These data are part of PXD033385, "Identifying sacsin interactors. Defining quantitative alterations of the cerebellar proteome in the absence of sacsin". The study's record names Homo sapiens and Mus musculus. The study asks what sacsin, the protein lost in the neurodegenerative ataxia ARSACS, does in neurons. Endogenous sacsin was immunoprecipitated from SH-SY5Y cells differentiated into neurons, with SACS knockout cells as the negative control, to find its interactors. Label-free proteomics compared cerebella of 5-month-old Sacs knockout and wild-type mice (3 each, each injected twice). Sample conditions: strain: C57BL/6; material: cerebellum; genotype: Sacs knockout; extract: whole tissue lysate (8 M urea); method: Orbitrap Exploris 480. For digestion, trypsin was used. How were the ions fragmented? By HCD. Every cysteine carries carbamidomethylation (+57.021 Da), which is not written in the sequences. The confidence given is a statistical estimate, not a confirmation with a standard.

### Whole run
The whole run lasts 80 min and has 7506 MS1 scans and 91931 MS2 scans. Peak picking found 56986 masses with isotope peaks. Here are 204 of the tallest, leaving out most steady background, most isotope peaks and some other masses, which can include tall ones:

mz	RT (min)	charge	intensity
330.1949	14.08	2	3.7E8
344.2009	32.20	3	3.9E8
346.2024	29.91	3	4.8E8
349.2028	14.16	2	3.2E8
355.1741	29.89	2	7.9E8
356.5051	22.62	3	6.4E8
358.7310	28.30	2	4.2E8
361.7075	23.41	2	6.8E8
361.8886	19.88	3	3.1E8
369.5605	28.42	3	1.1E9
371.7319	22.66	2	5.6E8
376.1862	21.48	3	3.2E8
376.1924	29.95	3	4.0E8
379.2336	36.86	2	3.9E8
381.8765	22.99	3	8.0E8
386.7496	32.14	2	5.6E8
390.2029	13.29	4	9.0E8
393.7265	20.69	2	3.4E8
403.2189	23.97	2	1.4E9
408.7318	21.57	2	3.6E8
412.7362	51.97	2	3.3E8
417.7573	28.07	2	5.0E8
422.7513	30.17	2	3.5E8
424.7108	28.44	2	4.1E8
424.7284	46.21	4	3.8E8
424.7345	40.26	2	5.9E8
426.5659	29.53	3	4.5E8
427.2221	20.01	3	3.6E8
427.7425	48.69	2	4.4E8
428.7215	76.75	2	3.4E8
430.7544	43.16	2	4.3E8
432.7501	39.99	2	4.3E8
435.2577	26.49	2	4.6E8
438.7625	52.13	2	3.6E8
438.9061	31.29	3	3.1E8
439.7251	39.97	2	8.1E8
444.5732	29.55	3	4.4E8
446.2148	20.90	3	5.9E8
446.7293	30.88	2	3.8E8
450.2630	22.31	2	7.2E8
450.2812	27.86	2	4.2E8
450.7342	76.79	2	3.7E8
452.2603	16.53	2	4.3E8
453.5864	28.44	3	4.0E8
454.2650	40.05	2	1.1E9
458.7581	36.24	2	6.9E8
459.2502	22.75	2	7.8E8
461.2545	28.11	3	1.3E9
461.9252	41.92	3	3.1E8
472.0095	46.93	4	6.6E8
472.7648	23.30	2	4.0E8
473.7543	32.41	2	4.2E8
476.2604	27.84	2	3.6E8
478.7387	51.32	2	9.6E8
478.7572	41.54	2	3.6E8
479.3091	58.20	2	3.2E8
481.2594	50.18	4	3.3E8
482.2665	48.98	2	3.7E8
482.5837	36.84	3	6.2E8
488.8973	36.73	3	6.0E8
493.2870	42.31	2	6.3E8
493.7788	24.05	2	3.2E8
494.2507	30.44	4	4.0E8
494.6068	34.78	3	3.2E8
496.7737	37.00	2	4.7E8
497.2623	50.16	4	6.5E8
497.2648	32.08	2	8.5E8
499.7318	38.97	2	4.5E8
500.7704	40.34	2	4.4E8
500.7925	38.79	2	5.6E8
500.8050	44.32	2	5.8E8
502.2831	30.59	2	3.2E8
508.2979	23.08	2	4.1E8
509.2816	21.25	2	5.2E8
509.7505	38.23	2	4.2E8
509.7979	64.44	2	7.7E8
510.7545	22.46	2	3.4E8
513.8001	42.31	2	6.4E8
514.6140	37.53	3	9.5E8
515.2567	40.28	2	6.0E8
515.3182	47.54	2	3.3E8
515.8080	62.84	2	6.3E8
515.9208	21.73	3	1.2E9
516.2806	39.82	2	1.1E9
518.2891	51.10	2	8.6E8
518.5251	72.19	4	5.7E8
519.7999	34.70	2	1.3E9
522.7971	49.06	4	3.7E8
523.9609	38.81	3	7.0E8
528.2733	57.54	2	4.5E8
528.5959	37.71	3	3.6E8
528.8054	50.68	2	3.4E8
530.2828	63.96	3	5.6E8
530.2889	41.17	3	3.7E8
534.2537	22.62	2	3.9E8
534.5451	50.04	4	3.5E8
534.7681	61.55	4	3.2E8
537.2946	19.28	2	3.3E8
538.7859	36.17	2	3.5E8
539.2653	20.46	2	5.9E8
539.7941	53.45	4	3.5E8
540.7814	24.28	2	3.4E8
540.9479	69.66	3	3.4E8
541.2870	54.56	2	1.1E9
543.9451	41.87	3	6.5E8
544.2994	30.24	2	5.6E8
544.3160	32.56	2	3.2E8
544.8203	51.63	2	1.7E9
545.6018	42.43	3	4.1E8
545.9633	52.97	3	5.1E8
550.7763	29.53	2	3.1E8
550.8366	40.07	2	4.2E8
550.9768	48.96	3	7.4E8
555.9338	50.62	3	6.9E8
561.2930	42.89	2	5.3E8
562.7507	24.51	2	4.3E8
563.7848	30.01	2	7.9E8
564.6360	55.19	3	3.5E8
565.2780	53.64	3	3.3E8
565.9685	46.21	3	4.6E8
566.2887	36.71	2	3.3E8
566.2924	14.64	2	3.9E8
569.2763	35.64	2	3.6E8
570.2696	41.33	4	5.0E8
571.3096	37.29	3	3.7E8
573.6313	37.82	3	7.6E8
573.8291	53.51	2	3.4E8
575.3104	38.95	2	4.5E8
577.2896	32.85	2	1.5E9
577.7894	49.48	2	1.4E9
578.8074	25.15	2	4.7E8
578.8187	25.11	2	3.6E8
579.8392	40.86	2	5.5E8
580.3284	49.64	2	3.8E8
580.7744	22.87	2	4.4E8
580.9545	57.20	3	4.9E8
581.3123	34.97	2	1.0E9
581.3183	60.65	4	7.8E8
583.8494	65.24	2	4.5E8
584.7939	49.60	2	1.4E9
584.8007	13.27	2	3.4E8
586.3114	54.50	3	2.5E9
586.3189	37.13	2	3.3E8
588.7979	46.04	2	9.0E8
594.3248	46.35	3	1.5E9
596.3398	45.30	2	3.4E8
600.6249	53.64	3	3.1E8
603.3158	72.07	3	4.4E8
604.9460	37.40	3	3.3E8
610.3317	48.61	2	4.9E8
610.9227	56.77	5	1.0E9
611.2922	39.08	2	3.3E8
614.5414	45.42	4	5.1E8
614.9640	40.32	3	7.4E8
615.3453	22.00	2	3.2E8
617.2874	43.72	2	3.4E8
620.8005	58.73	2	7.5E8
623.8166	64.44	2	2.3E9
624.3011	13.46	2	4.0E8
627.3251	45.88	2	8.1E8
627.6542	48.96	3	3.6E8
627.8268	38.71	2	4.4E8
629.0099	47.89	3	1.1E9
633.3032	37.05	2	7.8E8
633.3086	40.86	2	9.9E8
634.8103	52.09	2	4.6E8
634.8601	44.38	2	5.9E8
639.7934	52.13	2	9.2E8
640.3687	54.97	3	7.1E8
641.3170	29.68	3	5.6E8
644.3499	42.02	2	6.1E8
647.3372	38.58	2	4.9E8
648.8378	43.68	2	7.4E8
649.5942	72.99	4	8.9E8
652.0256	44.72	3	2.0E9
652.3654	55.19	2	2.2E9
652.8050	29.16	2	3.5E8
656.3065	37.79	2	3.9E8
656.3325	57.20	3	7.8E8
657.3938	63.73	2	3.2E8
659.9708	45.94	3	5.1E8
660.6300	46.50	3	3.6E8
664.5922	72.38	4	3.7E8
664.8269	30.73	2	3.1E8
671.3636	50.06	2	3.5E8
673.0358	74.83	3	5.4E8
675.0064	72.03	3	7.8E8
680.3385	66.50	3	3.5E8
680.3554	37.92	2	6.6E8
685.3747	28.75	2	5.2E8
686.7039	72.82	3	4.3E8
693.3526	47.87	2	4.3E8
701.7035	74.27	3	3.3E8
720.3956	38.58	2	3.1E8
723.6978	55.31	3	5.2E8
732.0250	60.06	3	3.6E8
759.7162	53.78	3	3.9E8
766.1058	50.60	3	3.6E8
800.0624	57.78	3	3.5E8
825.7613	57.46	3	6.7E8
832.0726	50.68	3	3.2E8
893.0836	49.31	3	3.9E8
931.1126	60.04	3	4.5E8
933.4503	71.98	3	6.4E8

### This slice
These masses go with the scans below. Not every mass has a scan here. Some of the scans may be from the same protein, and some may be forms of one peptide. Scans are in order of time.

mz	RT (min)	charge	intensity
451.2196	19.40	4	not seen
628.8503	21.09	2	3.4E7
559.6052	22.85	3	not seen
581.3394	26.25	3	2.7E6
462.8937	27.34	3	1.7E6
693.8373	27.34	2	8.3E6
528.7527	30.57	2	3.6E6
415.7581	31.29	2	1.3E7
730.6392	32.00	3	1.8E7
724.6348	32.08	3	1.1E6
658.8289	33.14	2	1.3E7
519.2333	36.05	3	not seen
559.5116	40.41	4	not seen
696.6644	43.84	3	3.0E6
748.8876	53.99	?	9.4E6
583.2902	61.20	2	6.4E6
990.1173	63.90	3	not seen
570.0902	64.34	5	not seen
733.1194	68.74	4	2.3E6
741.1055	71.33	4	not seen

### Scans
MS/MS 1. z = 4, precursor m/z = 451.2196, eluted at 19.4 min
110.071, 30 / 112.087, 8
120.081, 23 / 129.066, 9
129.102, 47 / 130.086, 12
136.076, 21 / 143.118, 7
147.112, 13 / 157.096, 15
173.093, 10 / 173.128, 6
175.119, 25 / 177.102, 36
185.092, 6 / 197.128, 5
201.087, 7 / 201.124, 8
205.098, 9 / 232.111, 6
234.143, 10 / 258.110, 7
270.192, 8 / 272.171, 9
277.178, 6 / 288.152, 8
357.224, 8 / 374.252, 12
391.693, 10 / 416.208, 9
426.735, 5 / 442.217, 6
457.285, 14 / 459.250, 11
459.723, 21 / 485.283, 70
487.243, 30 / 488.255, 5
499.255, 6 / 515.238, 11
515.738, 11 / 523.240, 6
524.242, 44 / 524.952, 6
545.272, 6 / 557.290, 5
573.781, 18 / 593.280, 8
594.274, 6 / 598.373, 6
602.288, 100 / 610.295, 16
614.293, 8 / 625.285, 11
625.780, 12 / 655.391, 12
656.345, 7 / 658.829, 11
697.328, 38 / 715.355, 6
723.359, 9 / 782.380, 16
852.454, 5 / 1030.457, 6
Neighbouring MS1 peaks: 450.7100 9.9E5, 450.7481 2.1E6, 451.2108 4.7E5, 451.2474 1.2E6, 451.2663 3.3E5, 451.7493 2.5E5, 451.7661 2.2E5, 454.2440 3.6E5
Peak labels:
ion	m/z
y1 +K	147.112
y2 +S	234.143
y5 +HEN	614.293
y7 +PA	782.380
y7^2+	391.693
b2 +RM	288.152
b3 +Q	416.208
b4 +A	487.243
y1-H2O	129.102
y1-NH3	130.086
a4	459.250
Imm-H	110.071
Imm-R-NH3	112.087
Imm-Y	136.076
Putative peptide: RMQALEQYPAHENSK [very strong]
From: mRNA cap guanine-N(7) methyltransferase (Rnmt, Q9D0L8)

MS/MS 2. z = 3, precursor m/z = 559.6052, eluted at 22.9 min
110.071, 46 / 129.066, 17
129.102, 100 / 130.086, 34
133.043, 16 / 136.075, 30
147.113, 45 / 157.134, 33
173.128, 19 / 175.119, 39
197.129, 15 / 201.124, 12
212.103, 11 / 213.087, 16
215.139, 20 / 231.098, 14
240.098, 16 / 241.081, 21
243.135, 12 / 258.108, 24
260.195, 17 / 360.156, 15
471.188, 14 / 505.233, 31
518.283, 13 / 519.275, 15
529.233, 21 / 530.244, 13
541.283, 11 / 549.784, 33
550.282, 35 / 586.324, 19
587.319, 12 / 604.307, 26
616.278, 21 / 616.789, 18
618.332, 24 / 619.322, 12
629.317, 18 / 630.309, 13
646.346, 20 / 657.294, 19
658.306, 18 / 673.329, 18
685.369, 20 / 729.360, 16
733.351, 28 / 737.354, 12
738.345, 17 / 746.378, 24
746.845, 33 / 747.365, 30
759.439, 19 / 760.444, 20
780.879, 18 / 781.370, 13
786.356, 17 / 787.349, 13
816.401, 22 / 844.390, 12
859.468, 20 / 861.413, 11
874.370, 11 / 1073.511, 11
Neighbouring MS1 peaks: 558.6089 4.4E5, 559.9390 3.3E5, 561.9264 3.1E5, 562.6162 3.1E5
Peak labels:
ion	m/z
y1 +R	175.119
y4 +QS(fo)S	505.233
y5 +V	604.307
y6 +E	733.351
y7 +Q	861.413
y12^2+	746.845
b6	685.369
b7 +M	816.401
b9 +QE	1073.511
y3-NH3	360.156
y7-NH3	844.390
y10-H2O^2+	616.278
y12-NH3^2+	738.345
a2	157.134
Putative peptide: ALSRQEMQEVQS(fo)SR [weak] or ALSRQEMQEVQSS(fo)R [weak]
The site of the modification is ambiguous.
From: Heterogeneous nuclear ribonucleoproteins A2/B1 (Hnrnpa2b1, O88569)

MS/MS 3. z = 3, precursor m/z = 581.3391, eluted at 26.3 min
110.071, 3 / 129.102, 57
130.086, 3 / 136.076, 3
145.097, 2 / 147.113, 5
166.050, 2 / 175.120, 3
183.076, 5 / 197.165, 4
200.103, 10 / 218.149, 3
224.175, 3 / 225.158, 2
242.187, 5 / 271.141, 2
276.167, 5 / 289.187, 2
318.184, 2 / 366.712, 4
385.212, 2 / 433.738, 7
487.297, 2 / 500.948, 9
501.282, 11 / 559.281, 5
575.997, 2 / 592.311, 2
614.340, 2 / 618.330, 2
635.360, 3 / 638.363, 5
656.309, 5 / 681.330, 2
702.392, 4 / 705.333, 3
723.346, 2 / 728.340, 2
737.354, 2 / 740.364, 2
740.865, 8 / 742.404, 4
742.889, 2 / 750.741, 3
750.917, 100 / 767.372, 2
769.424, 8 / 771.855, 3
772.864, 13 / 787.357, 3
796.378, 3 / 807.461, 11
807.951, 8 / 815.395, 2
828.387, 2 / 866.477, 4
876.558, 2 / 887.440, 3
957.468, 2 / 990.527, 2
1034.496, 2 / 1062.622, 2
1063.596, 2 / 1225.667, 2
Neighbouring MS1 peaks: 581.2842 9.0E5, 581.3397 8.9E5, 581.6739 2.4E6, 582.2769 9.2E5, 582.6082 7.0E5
Peak labels:
ion	m/z
y1 +R	175.120
y2 +T	276.167
y5 +GPE	559.281
y7 +PL	769.424
y7^2+	385.212
y8 +P	866.477
y8^2+	433.738
y12^2+	638.363
y13^2+ +Q	702.392
y14^2+ +P	750.917
y14^3+	500.948
y15^2+ +L	807.461
b2 +KL	242.187
b8	876.558
b9^2+ +P	487.297
y5-H2O^2+	271.141
y14-NH3^2+	742.404
b2-H2O	224.175
b2-NH3	225.158
internal-PQGRPV	635.360
y14^3+ 13C	501.282
Putative peptide: KLPQGRPVPPLGPETR [very strong]
From: Ral GTPase-activating protein subunit beta (Ralgapb, Q8BQZ4)

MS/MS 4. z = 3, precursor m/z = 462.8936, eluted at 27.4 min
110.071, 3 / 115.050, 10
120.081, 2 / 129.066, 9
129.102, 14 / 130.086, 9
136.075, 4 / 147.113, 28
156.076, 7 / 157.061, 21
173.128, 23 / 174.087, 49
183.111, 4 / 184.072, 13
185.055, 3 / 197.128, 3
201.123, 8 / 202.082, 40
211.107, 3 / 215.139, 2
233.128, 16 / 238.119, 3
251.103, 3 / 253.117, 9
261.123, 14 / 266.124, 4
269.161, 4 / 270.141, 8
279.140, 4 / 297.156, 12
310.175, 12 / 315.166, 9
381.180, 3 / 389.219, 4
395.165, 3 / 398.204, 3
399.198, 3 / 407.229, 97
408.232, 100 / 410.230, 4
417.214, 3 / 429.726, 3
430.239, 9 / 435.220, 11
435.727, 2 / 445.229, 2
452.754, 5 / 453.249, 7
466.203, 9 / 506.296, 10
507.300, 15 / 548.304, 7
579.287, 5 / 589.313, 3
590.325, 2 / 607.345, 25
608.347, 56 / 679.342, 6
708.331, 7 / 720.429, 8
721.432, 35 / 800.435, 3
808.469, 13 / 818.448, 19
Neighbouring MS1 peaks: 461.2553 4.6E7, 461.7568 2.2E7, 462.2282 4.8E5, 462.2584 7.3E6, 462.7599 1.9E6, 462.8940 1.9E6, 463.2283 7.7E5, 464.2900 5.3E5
Peak labels:
ion	m/z
y1 +K	147.113
y4 +SNS	435.220
y5 +I	548.304
y6 +M	679.342
b2 +HQ	266.124
b3 +E	395.165
b4 +A	466.203
b5 +L	579.287
b6 +E	708.331
y1-H2O	129.102
y1-NH3	130.086
Imm-H	110.071
Putative peptide: HQEALEMISNSK [strong]
From: Secernin-3 (Scrn3, Q3TMH2)

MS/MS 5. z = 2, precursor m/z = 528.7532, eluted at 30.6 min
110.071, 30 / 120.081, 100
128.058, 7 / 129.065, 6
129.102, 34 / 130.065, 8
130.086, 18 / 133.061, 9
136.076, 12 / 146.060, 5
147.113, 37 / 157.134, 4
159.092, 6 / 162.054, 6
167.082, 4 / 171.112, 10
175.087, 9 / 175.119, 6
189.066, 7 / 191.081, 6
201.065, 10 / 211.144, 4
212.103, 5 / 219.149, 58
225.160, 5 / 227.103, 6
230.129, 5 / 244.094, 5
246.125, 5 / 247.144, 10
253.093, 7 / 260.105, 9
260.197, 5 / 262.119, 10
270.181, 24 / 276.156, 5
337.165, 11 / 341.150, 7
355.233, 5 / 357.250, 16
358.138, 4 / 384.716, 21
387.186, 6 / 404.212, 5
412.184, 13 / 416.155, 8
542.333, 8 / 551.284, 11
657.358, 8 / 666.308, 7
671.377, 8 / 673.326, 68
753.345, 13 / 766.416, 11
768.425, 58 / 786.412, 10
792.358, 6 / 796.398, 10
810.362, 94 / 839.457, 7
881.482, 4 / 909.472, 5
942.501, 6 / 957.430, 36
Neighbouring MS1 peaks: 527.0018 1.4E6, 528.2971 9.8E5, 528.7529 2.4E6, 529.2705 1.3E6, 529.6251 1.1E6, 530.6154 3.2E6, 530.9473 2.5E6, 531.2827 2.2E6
Peak labels:
ion	m/z
y1 +K	147.113
y2 +E	276.156
y3 +Q	404.212
y4 +F	551.284
y5 +D	666.308
y6 +S	753.345
y7 +G	810.362
y8 +F	957.430
b2 +VF	247.144
y1-H2O	129.102
y1-NH3	130.086
y3-NH3	387.186
y7-H2O	792.358
a2	219.149
Imm-F	120.081
Putative peptide: VFGSDFQEK [very strong]
From: Ubiquitin-like modifier-activating enzyme 1 (Uba1, Q02053)

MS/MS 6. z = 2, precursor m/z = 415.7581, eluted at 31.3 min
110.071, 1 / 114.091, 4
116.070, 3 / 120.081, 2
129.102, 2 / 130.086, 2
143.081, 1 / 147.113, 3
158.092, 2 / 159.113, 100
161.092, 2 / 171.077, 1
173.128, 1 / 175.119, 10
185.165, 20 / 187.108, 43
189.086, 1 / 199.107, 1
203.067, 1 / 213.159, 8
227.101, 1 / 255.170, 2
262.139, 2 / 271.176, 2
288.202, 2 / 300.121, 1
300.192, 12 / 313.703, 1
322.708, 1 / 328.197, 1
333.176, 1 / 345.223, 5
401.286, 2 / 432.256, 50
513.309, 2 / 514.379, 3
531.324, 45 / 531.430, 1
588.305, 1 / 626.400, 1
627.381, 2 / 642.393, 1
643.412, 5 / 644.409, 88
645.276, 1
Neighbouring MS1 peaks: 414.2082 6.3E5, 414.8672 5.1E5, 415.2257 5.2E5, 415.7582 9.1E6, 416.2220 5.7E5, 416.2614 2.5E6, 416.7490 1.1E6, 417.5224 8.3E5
Peak labels:
ion	m/z
y1 +R	175.119
y2 +L	288.202
y3 +G	345.223
y4 +S	432.256
y5 +V	531.324
y6 +L	644.409
y6^2+	322.708
b2 +SV	187.108
b3 +L	300.192
y1-NH3	158.092
y2-NH3	271.176
y3-NH3	328.197
y5-H2O	513.309
y6-H2O	626.400
y6-NH3	627.381
y6-H2O^2+	313.703
a2	159.113
internal-VL-CO	185.165
internal-VL	213.159
Putative peptide: SVLVSGLR [very strong]
From: Ubiquitin-like modifier-activating enzyme 1 (Uba1, Q02053)

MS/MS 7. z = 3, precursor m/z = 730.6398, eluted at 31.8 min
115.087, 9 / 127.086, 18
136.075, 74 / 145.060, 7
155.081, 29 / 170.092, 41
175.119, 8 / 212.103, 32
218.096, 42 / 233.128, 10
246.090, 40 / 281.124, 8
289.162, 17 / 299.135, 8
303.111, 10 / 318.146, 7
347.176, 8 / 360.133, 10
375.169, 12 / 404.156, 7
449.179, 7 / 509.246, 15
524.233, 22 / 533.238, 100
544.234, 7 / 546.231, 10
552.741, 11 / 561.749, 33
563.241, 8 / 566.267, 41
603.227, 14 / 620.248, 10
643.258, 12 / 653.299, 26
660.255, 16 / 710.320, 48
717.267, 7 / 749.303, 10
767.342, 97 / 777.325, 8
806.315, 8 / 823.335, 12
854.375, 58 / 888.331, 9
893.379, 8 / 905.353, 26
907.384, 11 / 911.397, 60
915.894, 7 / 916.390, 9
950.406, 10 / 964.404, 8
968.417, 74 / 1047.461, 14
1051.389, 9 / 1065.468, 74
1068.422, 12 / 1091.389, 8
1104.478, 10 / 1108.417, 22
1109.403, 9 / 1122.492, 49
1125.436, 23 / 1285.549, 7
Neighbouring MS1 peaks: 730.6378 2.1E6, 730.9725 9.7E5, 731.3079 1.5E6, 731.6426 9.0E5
Peak labels:
ion	m/z
y1 +R	175.119
y3 +GG	289.162
y5 +GY	509.246
y6 +G	566.267
y7 +S	653.299
y8 +G	710.320
y9 +G	767.342
y10 +S	854.375
y11 +G	911.397
y12 +G	968.417
y13 +P	1065.468
y13^2+	533.238
y14 +G	1122.492
y14^2+	561.749
y15 +Y	1285.549
y21^2+	915.894
b2 +NM	246.090
b3 +G	303.111
b4 +G	360.133
b6 +PY	620.248
b10	905.353
b11 +Y	1068.422
b12 +G	1125.436
y7-H2O^2+	318.146
y9-H2O^2+	375.169
y11-H2O	893.379
y12-H2O	950.406
y13-H2O	1047.461
y13-H2O^2+	524.233
y14-H2O	1104.478
y14-H2O^2+	552.741
y19-NH3^2+	777.325
y21-NH3^2+	907.384
y23-NH3^2+	964.404
b6-NH3	603.227
b8-NH3	717.267
b10-NH3	888.331
b11-NH3	1051.389
b12-NH3	1108.417
a2	218.096
internal-GP-CO	127.086
internal-GS	145.060
internal-GP	155.081
internal-GGP	212.103
internal-PGGS	299.135
internal-PYGGGN	546.231
Imm-Y	136.075
y21^2+ 13C	916.390
Putative peptide: NMGGPYGGGNYGPGGSGGSGGYGGR [very strong]
From: Heterogeneous nuclear ribonucleoproteins A2/B1 (Hnrnpa2b1, O88569)

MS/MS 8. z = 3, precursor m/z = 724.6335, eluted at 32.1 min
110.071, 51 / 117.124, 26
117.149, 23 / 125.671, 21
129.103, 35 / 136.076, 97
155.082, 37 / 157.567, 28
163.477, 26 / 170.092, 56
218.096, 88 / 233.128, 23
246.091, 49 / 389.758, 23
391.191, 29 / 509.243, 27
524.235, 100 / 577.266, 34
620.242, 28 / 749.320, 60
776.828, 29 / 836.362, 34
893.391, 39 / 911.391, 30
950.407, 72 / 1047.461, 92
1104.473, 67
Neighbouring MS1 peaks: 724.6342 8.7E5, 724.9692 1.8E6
Peak labels:
ion	m/z
y5	509.243
y9	749.320
y10 +S	836.362
y11 +G	893.391
y12 +G	950.407
y13 +P	1047.461
y13^2+	524.235
y14 +G	1104.473
y19^2+	776.828
b2 +NM	246.091
b6	620.242
a2	218.096
internal-GP	155.082
Imm-Y	136.076
Putative peptide: NMGGPYGGGNYGPGGSGGS(-h2o)GGYGGR [very weak]
From: Heterogeneous nuclear ribonucleoproteins A2/B1 (Hnrnpa2b1, O88569), if the peptide is right

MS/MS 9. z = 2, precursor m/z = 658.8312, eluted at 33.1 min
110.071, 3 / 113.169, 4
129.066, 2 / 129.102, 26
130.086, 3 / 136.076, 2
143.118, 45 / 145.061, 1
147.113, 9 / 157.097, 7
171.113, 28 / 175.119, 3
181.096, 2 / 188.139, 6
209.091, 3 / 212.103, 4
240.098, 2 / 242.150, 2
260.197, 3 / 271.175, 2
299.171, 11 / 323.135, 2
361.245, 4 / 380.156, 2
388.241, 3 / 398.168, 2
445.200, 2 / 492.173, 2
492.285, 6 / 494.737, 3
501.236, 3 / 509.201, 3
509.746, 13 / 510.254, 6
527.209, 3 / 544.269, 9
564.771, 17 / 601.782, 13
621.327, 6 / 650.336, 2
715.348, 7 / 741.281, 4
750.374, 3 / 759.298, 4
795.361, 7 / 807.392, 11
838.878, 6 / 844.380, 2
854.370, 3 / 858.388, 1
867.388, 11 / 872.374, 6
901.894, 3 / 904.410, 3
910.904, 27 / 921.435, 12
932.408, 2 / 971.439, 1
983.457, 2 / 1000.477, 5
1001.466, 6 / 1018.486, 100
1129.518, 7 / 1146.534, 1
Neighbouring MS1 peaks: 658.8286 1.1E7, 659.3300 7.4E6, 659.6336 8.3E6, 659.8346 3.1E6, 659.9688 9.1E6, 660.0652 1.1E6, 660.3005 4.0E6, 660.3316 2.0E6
Peak labels:
ion	m/z
y1 +K	147.113
y2 +L	260.197
y3 +T	361.245
y4 +M	492.285
y5 +E	621.327
y6 +E	750.374
y7 +G	807.392
y8 +N	921.435
y9 +P	1018.486
y9^2+	509.746
y10 +Q	1146.534
b2 +GL	171.113
b3 +Q	299.171
y1-H2O	129.102
y1-NH3	130.086
y8-NH3	904.410
y9-H2O	1000.477
y9-NH3	1001.466
y9-NH3^2+	501.236
y10-NH3	1129.518
y10-H2O^2+	564.771
a2	143.118
a3	271.175
internal-PN	212.103
internal-LQ	242.150
internal-PNGE	398.168
internal-PNGEE	527.209
Putative peptide: GLQPNGEEMTLK [very strong]
From: Ubiquitin-like modifier-activating enzyme 1 (Uba1, Q02053)

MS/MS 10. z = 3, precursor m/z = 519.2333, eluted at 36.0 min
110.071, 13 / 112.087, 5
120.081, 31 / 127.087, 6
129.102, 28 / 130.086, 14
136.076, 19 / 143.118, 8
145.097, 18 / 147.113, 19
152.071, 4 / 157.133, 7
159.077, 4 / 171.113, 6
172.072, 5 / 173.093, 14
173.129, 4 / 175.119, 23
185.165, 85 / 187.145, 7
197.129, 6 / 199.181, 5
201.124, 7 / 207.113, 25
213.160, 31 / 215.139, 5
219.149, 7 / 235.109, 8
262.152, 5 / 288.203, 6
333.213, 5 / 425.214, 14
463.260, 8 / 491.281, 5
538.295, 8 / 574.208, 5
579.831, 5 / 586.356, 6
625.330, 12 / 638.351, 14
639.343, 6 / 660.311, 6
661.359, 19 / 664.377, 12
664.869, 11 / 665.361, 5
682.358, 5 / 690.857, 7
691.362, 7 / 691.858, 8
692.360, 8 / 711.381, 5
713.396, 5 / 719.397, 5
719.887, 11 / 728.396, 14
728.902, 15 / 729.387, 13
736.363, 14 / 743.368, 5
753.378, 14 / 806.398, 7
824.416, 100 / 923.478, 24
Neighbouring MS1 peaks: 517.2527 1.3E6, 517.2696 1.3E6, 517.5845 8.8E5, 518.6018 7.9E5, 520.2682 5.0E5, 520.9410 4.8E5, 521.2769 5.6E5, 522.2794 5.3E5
Peak labels:
ion	m/z
y1 +R	175.119
y2 +S	262.152
y3 +Y	425.214
y4 +L	538.295
y5 +S	625.330
b2 +NG	172.072
b6	574.208
y6-H2O	736.363
Imm-R-NH3	112.087
Imm-Y	136.076
Putative peptide: NGSEADIDESLYSR [strong]
From: Ubiquitin-like modifier-activating enzyme 1 (Uba1, Q02053)
Looks chimeric with: IVADFSASVK, charge 2, m/z 518.79; its peaks: y1 147.113, b2 213.160, y3 333.213, y5 491.281, y6 638.351, y7 753.378, y8 824.416, y9 923.478

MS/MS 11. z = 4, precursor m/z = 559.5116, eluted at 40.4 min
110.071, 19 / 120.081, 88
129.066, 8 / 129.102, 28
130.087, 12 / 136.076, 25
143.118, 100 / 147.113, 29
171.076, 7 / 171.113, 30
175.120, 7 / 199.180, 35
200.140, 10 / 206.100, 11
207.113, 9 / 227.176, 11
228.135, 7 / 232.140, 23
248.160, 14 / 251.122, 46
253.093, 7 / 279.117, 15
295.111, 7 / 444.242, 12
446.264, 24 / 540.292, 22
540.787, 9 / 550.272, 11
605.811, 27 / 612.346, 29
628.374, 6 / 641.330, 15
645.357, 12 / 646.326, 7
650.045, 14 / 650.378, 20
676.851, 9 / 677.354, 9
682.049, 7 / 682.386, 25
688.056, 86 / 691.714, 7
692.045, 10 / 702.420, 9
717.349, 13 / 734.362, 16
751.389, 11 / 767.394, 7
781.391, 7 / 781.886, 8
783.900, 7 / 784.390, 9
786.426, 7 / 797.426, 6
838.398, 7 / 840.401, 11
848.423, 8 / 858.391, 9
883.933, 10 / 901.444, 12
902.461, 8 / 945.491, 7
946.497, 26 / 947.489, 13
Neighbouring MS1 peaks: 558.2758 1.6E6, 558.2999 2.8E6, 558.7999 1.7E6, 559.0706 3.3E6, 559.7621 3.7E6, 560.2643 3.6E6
Peak labels:
ion	m/z
y1 +R	175.120
y2 +G	232.140
y7	781.391
y10^2+ +AAR	540.292
y11^2+ +M	605.811
y12^2+ +A	641.330
y13^2+ +A	676.851
y14^2+ +D	734.362
y15^2+ +V	783.900
y16^2+ +E	848.423
y17^2+ +A	883.933
a2	207.113
Imm-H	110.071
Imm-F	120.081
y13^2+ 13C	677.354
Putative peptide: FSSM(ox)AEVDAAMAARPHSIDGR [very strong]
From: Heterogeneous nuclear ribonucleoproteins A2/B1 (Hnrnpa2b1, O88569)

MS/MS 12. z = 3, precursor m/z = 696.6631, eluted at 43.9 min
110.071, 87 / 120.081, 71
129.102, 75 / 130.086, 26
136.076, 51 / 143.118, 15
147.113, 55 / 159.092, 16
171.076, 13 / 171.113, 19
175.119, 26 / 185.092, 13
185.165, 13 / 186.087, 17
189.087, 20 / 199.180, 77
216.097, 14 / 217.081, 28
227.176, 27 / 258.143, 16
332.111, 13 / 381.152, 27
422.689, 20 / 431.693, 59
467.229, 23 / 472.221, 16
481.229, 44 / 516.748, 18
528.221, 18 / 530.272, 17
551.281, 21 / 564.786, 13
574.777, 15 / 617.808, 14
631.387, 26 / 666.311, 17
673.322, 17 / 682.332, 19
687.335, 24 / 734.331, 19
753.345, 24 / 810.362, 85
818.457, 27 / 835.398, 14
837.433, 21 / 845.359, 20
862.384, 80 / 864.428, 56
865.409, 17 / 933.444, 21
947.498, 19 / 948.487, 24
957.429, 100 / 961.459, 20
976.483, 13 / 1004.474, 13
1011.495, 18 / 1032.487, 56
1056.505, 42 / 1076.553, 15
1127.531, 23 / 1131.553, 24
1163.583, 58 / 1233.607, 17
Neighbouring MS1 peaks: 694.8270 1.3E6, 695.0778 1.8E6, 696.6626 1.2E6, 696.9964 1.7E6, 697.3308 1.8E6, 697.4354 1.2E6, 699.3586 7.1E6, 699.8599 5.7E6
Against scan 5, this peptide measures about 1031.48 Da heavier. Recurring here: scan 5's y1, y4, y5, y6, y7 and y8.
Peak labels:
ion	m/z
y1 +K	147.113
y4 +FQE	551.281
y5 +D	666.311
y6 +S	753.345
y7 +G	810.362
y8 +F	957.429
y9 +V	1056.505
y10 +A	1127.531
b6	734.331
b7 +Q	862.384
b7^2+	431.693
b8 +V	961.459
b8^2+	481.229
b9 +A	1032.487
b9^2+	516.748
b10 +V	1131.553
y1-H2O	129.102
y1-NH3	130.086
y2-H2O	258.143
b7-NH3	845.359
b7-H2O^2+	422.689
b8-H2O^2+	472.221
internal-VA-CO	143.118
internal-VA	171.113
internal-GQ	186.087
Imm-F	120.081
Imm-Y	136.076
Putative peptide: QNRYDGQVAVFGSDFQEK [very strong]
From: Ubiquitin-like modifier-activating enzyme 1 (Uba1, Q02053)

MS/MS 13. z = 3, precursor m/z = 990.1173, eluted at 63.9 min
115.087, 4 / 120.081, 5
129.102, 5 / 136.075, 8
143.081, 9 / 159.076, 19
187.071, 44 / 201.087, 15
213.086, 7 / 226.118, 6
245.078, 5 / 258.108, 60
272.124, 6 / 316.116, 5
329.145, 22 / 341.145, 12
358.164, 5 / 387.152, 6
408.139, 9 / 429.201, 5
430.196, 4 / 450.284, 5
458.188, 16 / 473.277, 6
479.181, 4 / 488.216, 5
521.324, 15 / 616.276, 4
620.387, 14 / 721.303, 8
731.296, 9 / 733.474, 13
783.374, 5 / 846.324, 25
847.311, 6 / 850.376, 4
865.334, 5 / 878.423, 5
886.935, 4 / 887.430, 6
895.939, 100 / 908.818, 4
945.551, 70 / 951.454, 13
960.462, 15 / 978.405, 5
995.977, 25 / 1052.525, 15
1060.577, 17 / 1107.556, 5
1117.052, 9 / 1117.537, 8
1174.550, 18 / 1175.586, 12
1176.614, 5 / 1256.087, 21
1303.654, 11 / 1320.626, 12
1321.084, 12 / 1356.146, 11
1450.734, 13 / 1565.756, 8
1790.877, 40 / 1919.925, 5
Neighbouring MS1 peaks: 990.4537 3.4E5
Peak labels:
ion	m/z
y3 +FRK	450.284
y4 +A	521.324
y5 +V	620.387
y6 +I	733.474
y8 +PD	945.551
y8^2+	473.277
y9 +D	1060.577
y10 +D	1175.586
y11 +Q	1303.654
y12 +F	1450.734
y13 +D	1565.756
y13^2+	783.374
y15 +PQ	1790.877
y15^2+	895.939
y16 +E	1919.925
y16^2+	960.462
y17^2+ +A	995.977
y18^2+ +L	1052.525
y19^2+ +E	1117.052
y20^2+ +D	1174.550
y21^2+ +Y	1256.087
y22^2+ +E	1320.626
y23^2+ +A	1356.146
b2 +DA	187.071
b3 +A	258.108
b4 +A	329.145
b5 +E	458.188
b8 +YDE	865.334
b9 +L	978.405
y1-H2O	129.102
y15-H2O^2+	886.935
y15-NH3^2+	887.430
y16-H2O^2+	951.454
b8-H2O	847.311
a2	159.076
a5	430.196
internal-AA-CO	115.087
internal-AA	143.081
internal-AE	201.087
internal-DP	213.086
internal-PQ	226.118
internal-DE	245.078
internal-AAE	272.124
internal-PQD	341.145
internal-DEL	358.164
internal-EYD	408.139
internal-DELA	429.201
internal-AEYD	479.181
internal-PQDF	488.216
internal-PQDFQ	616.276
internal-PQDFQD	731.296
Imm-F	120.081
Imm-Y	136.075
Putative peptide: DAAAEYDELAEPQDFQDDPDIVAFRK [very strong]
From: Dynactin subunit 4 (Dctn4, Q8CBY8)

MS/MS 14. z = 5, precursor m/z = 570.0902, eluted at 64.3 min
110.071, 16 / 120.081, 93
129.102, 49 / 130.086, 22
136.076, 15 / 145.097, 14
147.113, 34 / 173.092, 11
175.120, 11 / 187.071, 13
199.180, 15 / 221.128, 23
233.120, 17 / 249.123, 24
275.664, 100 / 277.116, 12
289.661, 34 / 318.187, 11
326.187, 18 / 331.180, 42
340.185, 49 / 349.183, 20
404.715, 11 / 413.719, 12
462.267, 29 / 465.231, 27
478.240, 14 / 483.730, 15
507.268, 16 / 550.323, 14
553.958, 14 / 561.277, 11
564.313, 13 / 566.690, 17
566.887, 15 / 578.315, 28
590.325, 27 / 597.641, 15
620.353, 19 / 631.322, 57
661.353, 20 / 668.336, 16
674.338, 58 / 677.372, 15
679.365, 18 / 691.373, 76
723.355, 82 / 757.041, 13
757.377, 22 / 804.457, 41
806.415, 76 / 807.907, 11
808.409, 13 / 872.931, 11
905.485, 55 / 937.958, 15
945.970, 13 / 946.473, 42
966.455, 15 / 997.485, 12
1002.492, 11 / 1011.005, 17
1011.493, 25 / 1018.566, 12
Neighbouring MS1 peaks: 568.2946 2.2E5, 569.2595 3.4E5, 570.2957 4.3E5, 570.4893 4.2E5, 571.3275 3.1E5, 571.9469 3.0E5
Peak labels:
ion	m/z
y1 +K	147.113
y14^3+	553.958
y15^3+ +M	597.641
y16^2+ +T	946.473
y16^3+	631.322
y17^2+ +E	1011.005
y17^3+	674.338
y18^3+ +F	723.355
y19^3+ +T	757.041
b4	465.231
b4^2+	233.120
b5 +I	578.315
b5^2+	289.661
b6 +T	679.365
b6^2+	340.185
b7^2+ +F	413.719
b8^2+ +E	478.240
y1-H2O	129.102
y1-NH3	130.086
y16-NH3^2+	937.958
y17-NH3^2+	1002.492
b6-H2O	661.353
b6-H2O^2+	331.180
b7-H2O^2+	404.715
a5	550.323
parent-NH3^5+	566.690
internal-TF-CO	221.128
internal-TF	249.123
internal-FE	277.116
Imm-H	110.071
Imm-F	120.081
parent-NH3^5+ 13C	566.887
y19^3+ 13C	757.377
Putative peptide: HRGNITFETMMEILRDRPSGINMK [strong]
From: Secernin-3 (Scrn3, Q3TMH2)

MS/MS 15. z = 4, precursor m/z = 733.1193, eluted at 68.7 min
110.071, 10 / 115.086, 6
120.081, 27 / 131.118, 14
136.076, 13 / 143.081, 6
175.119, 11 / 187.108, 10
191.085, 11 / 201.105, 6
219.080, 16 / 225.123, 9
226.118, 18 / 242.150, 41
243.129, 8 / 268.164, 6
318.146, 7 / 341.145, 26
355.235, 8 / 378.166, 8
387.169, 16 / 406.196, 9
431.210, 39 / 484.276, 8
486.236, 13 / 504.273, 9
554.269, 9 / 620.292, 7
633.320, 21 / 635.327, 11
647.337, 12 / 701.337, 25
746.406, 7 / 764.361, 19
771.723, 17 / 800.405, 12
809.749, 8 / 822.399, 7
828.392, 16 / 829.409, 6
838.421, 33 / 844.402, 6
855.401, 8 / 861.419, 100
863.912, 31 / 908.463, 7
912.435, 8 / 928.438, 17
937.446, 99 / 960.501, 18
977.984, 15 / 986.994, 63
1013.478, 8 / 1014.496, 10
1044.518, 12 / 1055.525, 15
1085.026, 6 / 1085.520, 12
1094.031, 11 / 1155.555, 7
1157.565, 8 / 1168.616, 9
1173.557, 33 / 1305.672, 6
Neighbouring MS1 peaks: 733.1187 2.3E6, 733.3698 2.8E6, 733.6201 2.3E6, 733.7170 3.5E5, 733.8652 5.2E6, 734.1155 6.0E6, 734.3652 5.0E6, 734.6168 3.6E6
Peak labels:
ion	m/z
y1 +R	175.119
y5	635.327
y8 +TAT	908.463
y9 +F	1055.525
y10 +L	1168.616
y11 +H	1305.672
y14^2+ +PCI	838.421
y18^2+	1044.518
y20^3+ +PQ	771.723
b2 +SM	219.080
b3 +V	318.146
y14-H2O^2+	829.409
b4-H2O	387.169
b5-H2O	486.236
a2	191.085
internal-PQD	341.145
Imm-H	110.071
Imm-F	120.081
Putative peptide: SMVSVLPQDPSLPCIHLFTATPHPER [strong]
From: Secernin-3 (Scrn3, Q3TMH2)

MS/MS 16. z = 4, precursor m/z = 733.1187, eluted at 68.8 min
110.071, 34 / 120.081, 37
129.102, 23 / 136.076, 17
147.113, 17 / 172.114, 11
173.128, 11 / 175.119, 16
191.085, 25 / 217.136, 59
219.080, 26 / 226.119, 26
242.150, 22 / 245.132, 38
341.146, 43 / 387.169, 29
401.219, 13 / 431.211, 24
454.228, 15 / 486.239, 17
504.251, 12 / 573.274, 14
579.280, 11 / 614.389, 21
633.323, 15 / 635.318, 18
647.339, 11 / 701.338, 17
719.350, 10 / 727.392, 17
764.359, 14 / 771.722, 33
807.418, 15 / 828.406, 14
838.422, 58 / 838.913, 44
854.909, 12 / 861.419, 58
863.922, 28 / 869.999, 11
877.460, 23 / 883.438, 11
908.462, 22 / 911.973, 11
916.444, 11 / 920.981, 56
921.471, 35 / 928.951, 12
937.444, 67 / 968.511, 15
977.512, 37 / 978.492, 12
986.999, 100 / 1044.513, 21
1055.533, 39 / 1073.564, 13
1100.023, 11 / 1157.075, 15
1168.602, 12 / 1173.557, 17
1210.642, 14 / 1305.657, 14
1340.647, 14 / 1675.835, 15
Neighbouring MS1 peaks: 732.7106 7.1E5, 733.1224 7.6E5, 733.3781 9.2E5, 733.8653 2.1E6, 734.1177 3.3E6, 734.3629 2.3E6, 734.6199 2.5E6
The same precursor as scan 15 and at about the same time. The peaks in common include scan 15's y5, y8, y9, y10, y11, y14^2+, y18^2+ and y20^3+.
Peak labels:
ion	m/z
y1 +R	175.119
y3 +PE	401.219
y5 +PH	635.318
y7 +AT	807.418
y8 +T	908.462
y9 +F	1055.533
y10 +L	1168.602
y11 +H	1305.657
y14 +PCI	1675.835
y14^2+	838.422
y17^2+ +PSL	986.999
y18^2+ +D	1044.513
y20^2+ +PQ	1157.075
y20^3+	771.722
b2 +SM	219.080
b5 +VSV	504.251
y6-NH3	719.350
y17-NH3^2+	978.492
y19-NH3^2+	1100.023
b4-H2O	387.169
b5-H2O	486.239
a2	191.085
internal-PQD	341.146
internal-LPQD	454.228
Imm-H	110.071
Imm-F	120.081
Putative peptide: SMVSVLPQDPSLPCIHLFTATPHPER [very strong]
From: Secernin-3 (Scrn3, Q3TMH2)

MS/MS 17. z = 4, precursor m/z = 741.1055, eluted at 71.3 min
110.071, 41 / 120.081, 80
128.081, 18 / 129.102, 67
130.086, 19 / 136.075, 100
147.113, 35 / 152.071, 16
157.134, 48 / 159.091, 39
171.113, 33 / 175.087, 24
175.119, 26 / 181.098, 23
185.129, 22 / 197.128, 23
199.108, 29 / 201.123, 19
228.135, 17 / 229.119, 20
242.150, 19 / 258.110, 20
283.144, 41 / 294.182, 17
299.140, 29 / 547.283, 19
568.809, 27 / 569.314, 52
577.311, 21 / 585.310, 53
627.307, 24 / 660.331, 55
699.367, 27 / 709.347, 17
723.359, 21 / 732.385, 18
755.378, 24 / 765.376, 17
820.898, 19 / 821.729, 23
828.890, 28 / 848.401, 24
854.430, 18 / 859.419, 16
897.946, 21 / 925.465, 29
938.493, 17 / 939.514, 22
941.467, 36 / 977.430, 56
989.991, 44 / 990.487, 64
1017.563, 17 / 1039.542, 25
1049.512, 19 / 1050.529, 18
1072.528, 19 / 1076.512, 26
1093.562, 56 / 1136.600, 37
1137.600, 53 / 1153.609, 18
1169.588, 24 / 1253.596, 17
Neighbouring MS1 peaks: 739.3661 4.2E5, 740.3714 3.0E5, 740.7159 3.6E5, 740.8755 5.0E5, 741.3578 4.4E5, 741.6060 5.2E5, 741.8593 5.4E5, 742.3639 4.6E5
Peak labels:
ion	m/z
y1 +K	147.113
y6	755.378
y7 +V	854.430
y8 +A	925.465
y10 +PA	1093.562
y10^2+	547.283
y11 +C	1253.596
y11^2+	627.307
y13^2+ +IY	765.376
b7	848.401
b8 +E	977.430
b9 +V	1076.512
y1-H2O	129.102
y1-NH3	130.086
internal-AAV	242.150
Imm-H	110.071
Imm-F	120.081
Imm-Y	136.075
Putative peptide: NSDRLFDEVQEVIYCPAAVHNDLEK [strong]
From: Secernin-3 (Scrn3, Q3TMH2)

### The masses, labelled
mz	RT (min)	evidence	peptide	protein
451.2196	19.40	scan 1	RMQALEQYPAHENSK	Rnmt
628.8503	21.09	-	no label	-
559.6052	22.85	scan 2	ALSRQEMQEVQS(fo)SR (site uncertain)	Hnrnpa2b1
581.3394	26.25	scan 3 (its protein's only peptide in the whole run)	KLPQGRPVPPLGPETR	Ralgapb (rests on one peptide)
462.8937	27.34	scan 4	HQEALEMISNSK	Scrn3
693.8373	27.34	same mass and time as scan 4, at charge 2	HQEALEMISNSK	Scrn3
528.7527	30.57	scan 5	VFGSDFQEK	Uba1
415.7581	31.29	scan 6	SVLVSGLR	Uba1
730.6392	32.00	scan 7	NMGGPYGGGNYGPGGSGGSGGYGGR	Hnrnpa2b1
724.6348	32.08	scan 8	NMGGPYGGGNYGPGGSGGS(-h2o)GGYGGR (only a guess)	Hnrnpa2b1, if the peptide is right
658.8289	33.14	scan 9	GLQPNGEEMTLK	Uba1
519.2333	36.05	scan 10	NGSEADIDESLYSR	Uba1
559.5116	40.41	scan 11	FSSM(ox)AEVDAAMAARPHSIDGR	Hnrnpa2b1
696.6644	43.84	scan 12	QNRYDGQVAVFGSDFQEK	Uba1
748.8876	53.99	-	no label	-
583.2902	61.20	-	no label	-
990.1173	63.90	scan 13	DAAAEYDELAEPQDFQDDPDIVAFRK	Dctn4
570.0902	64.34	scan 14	HRGNITFETMMEILRDRPSGINMK	Scrn3
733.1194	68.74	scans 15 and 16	SMVSVLPQDPSLPCIHLFTATPHPER	Scrn3
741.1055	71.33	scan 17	NSDRLFDEVQEVIYCPAAVHNDLEK	Scrn3

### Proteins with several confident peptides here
- Scans 2, 7 and 11: 3 peptides of Heterogeneous nuclear ribonucleoproteins A2/B1 (Hnrnpa2b1, O88569). These scans cover residues 69-89, 187-200 and 326-350 of its 353 residues. Scan 8 may belong here too.
- Scans 4, 14, 15, 16 and 17: 4 peptides of Secernin-3 (Scrn3, Q3TMH2). These scans cover residues 26-50, 248-271, 279-304 and 351-362 of its 418 residues.
- Scans 5, 6, 9, 10 and 12: 5 peptides of Ubiquitin-like modifier-activating enzyme 1 (Uba1, Q02053). These scans cover residues 44-57, 74-81, 448-465 and 962-973 of its 1058 residues.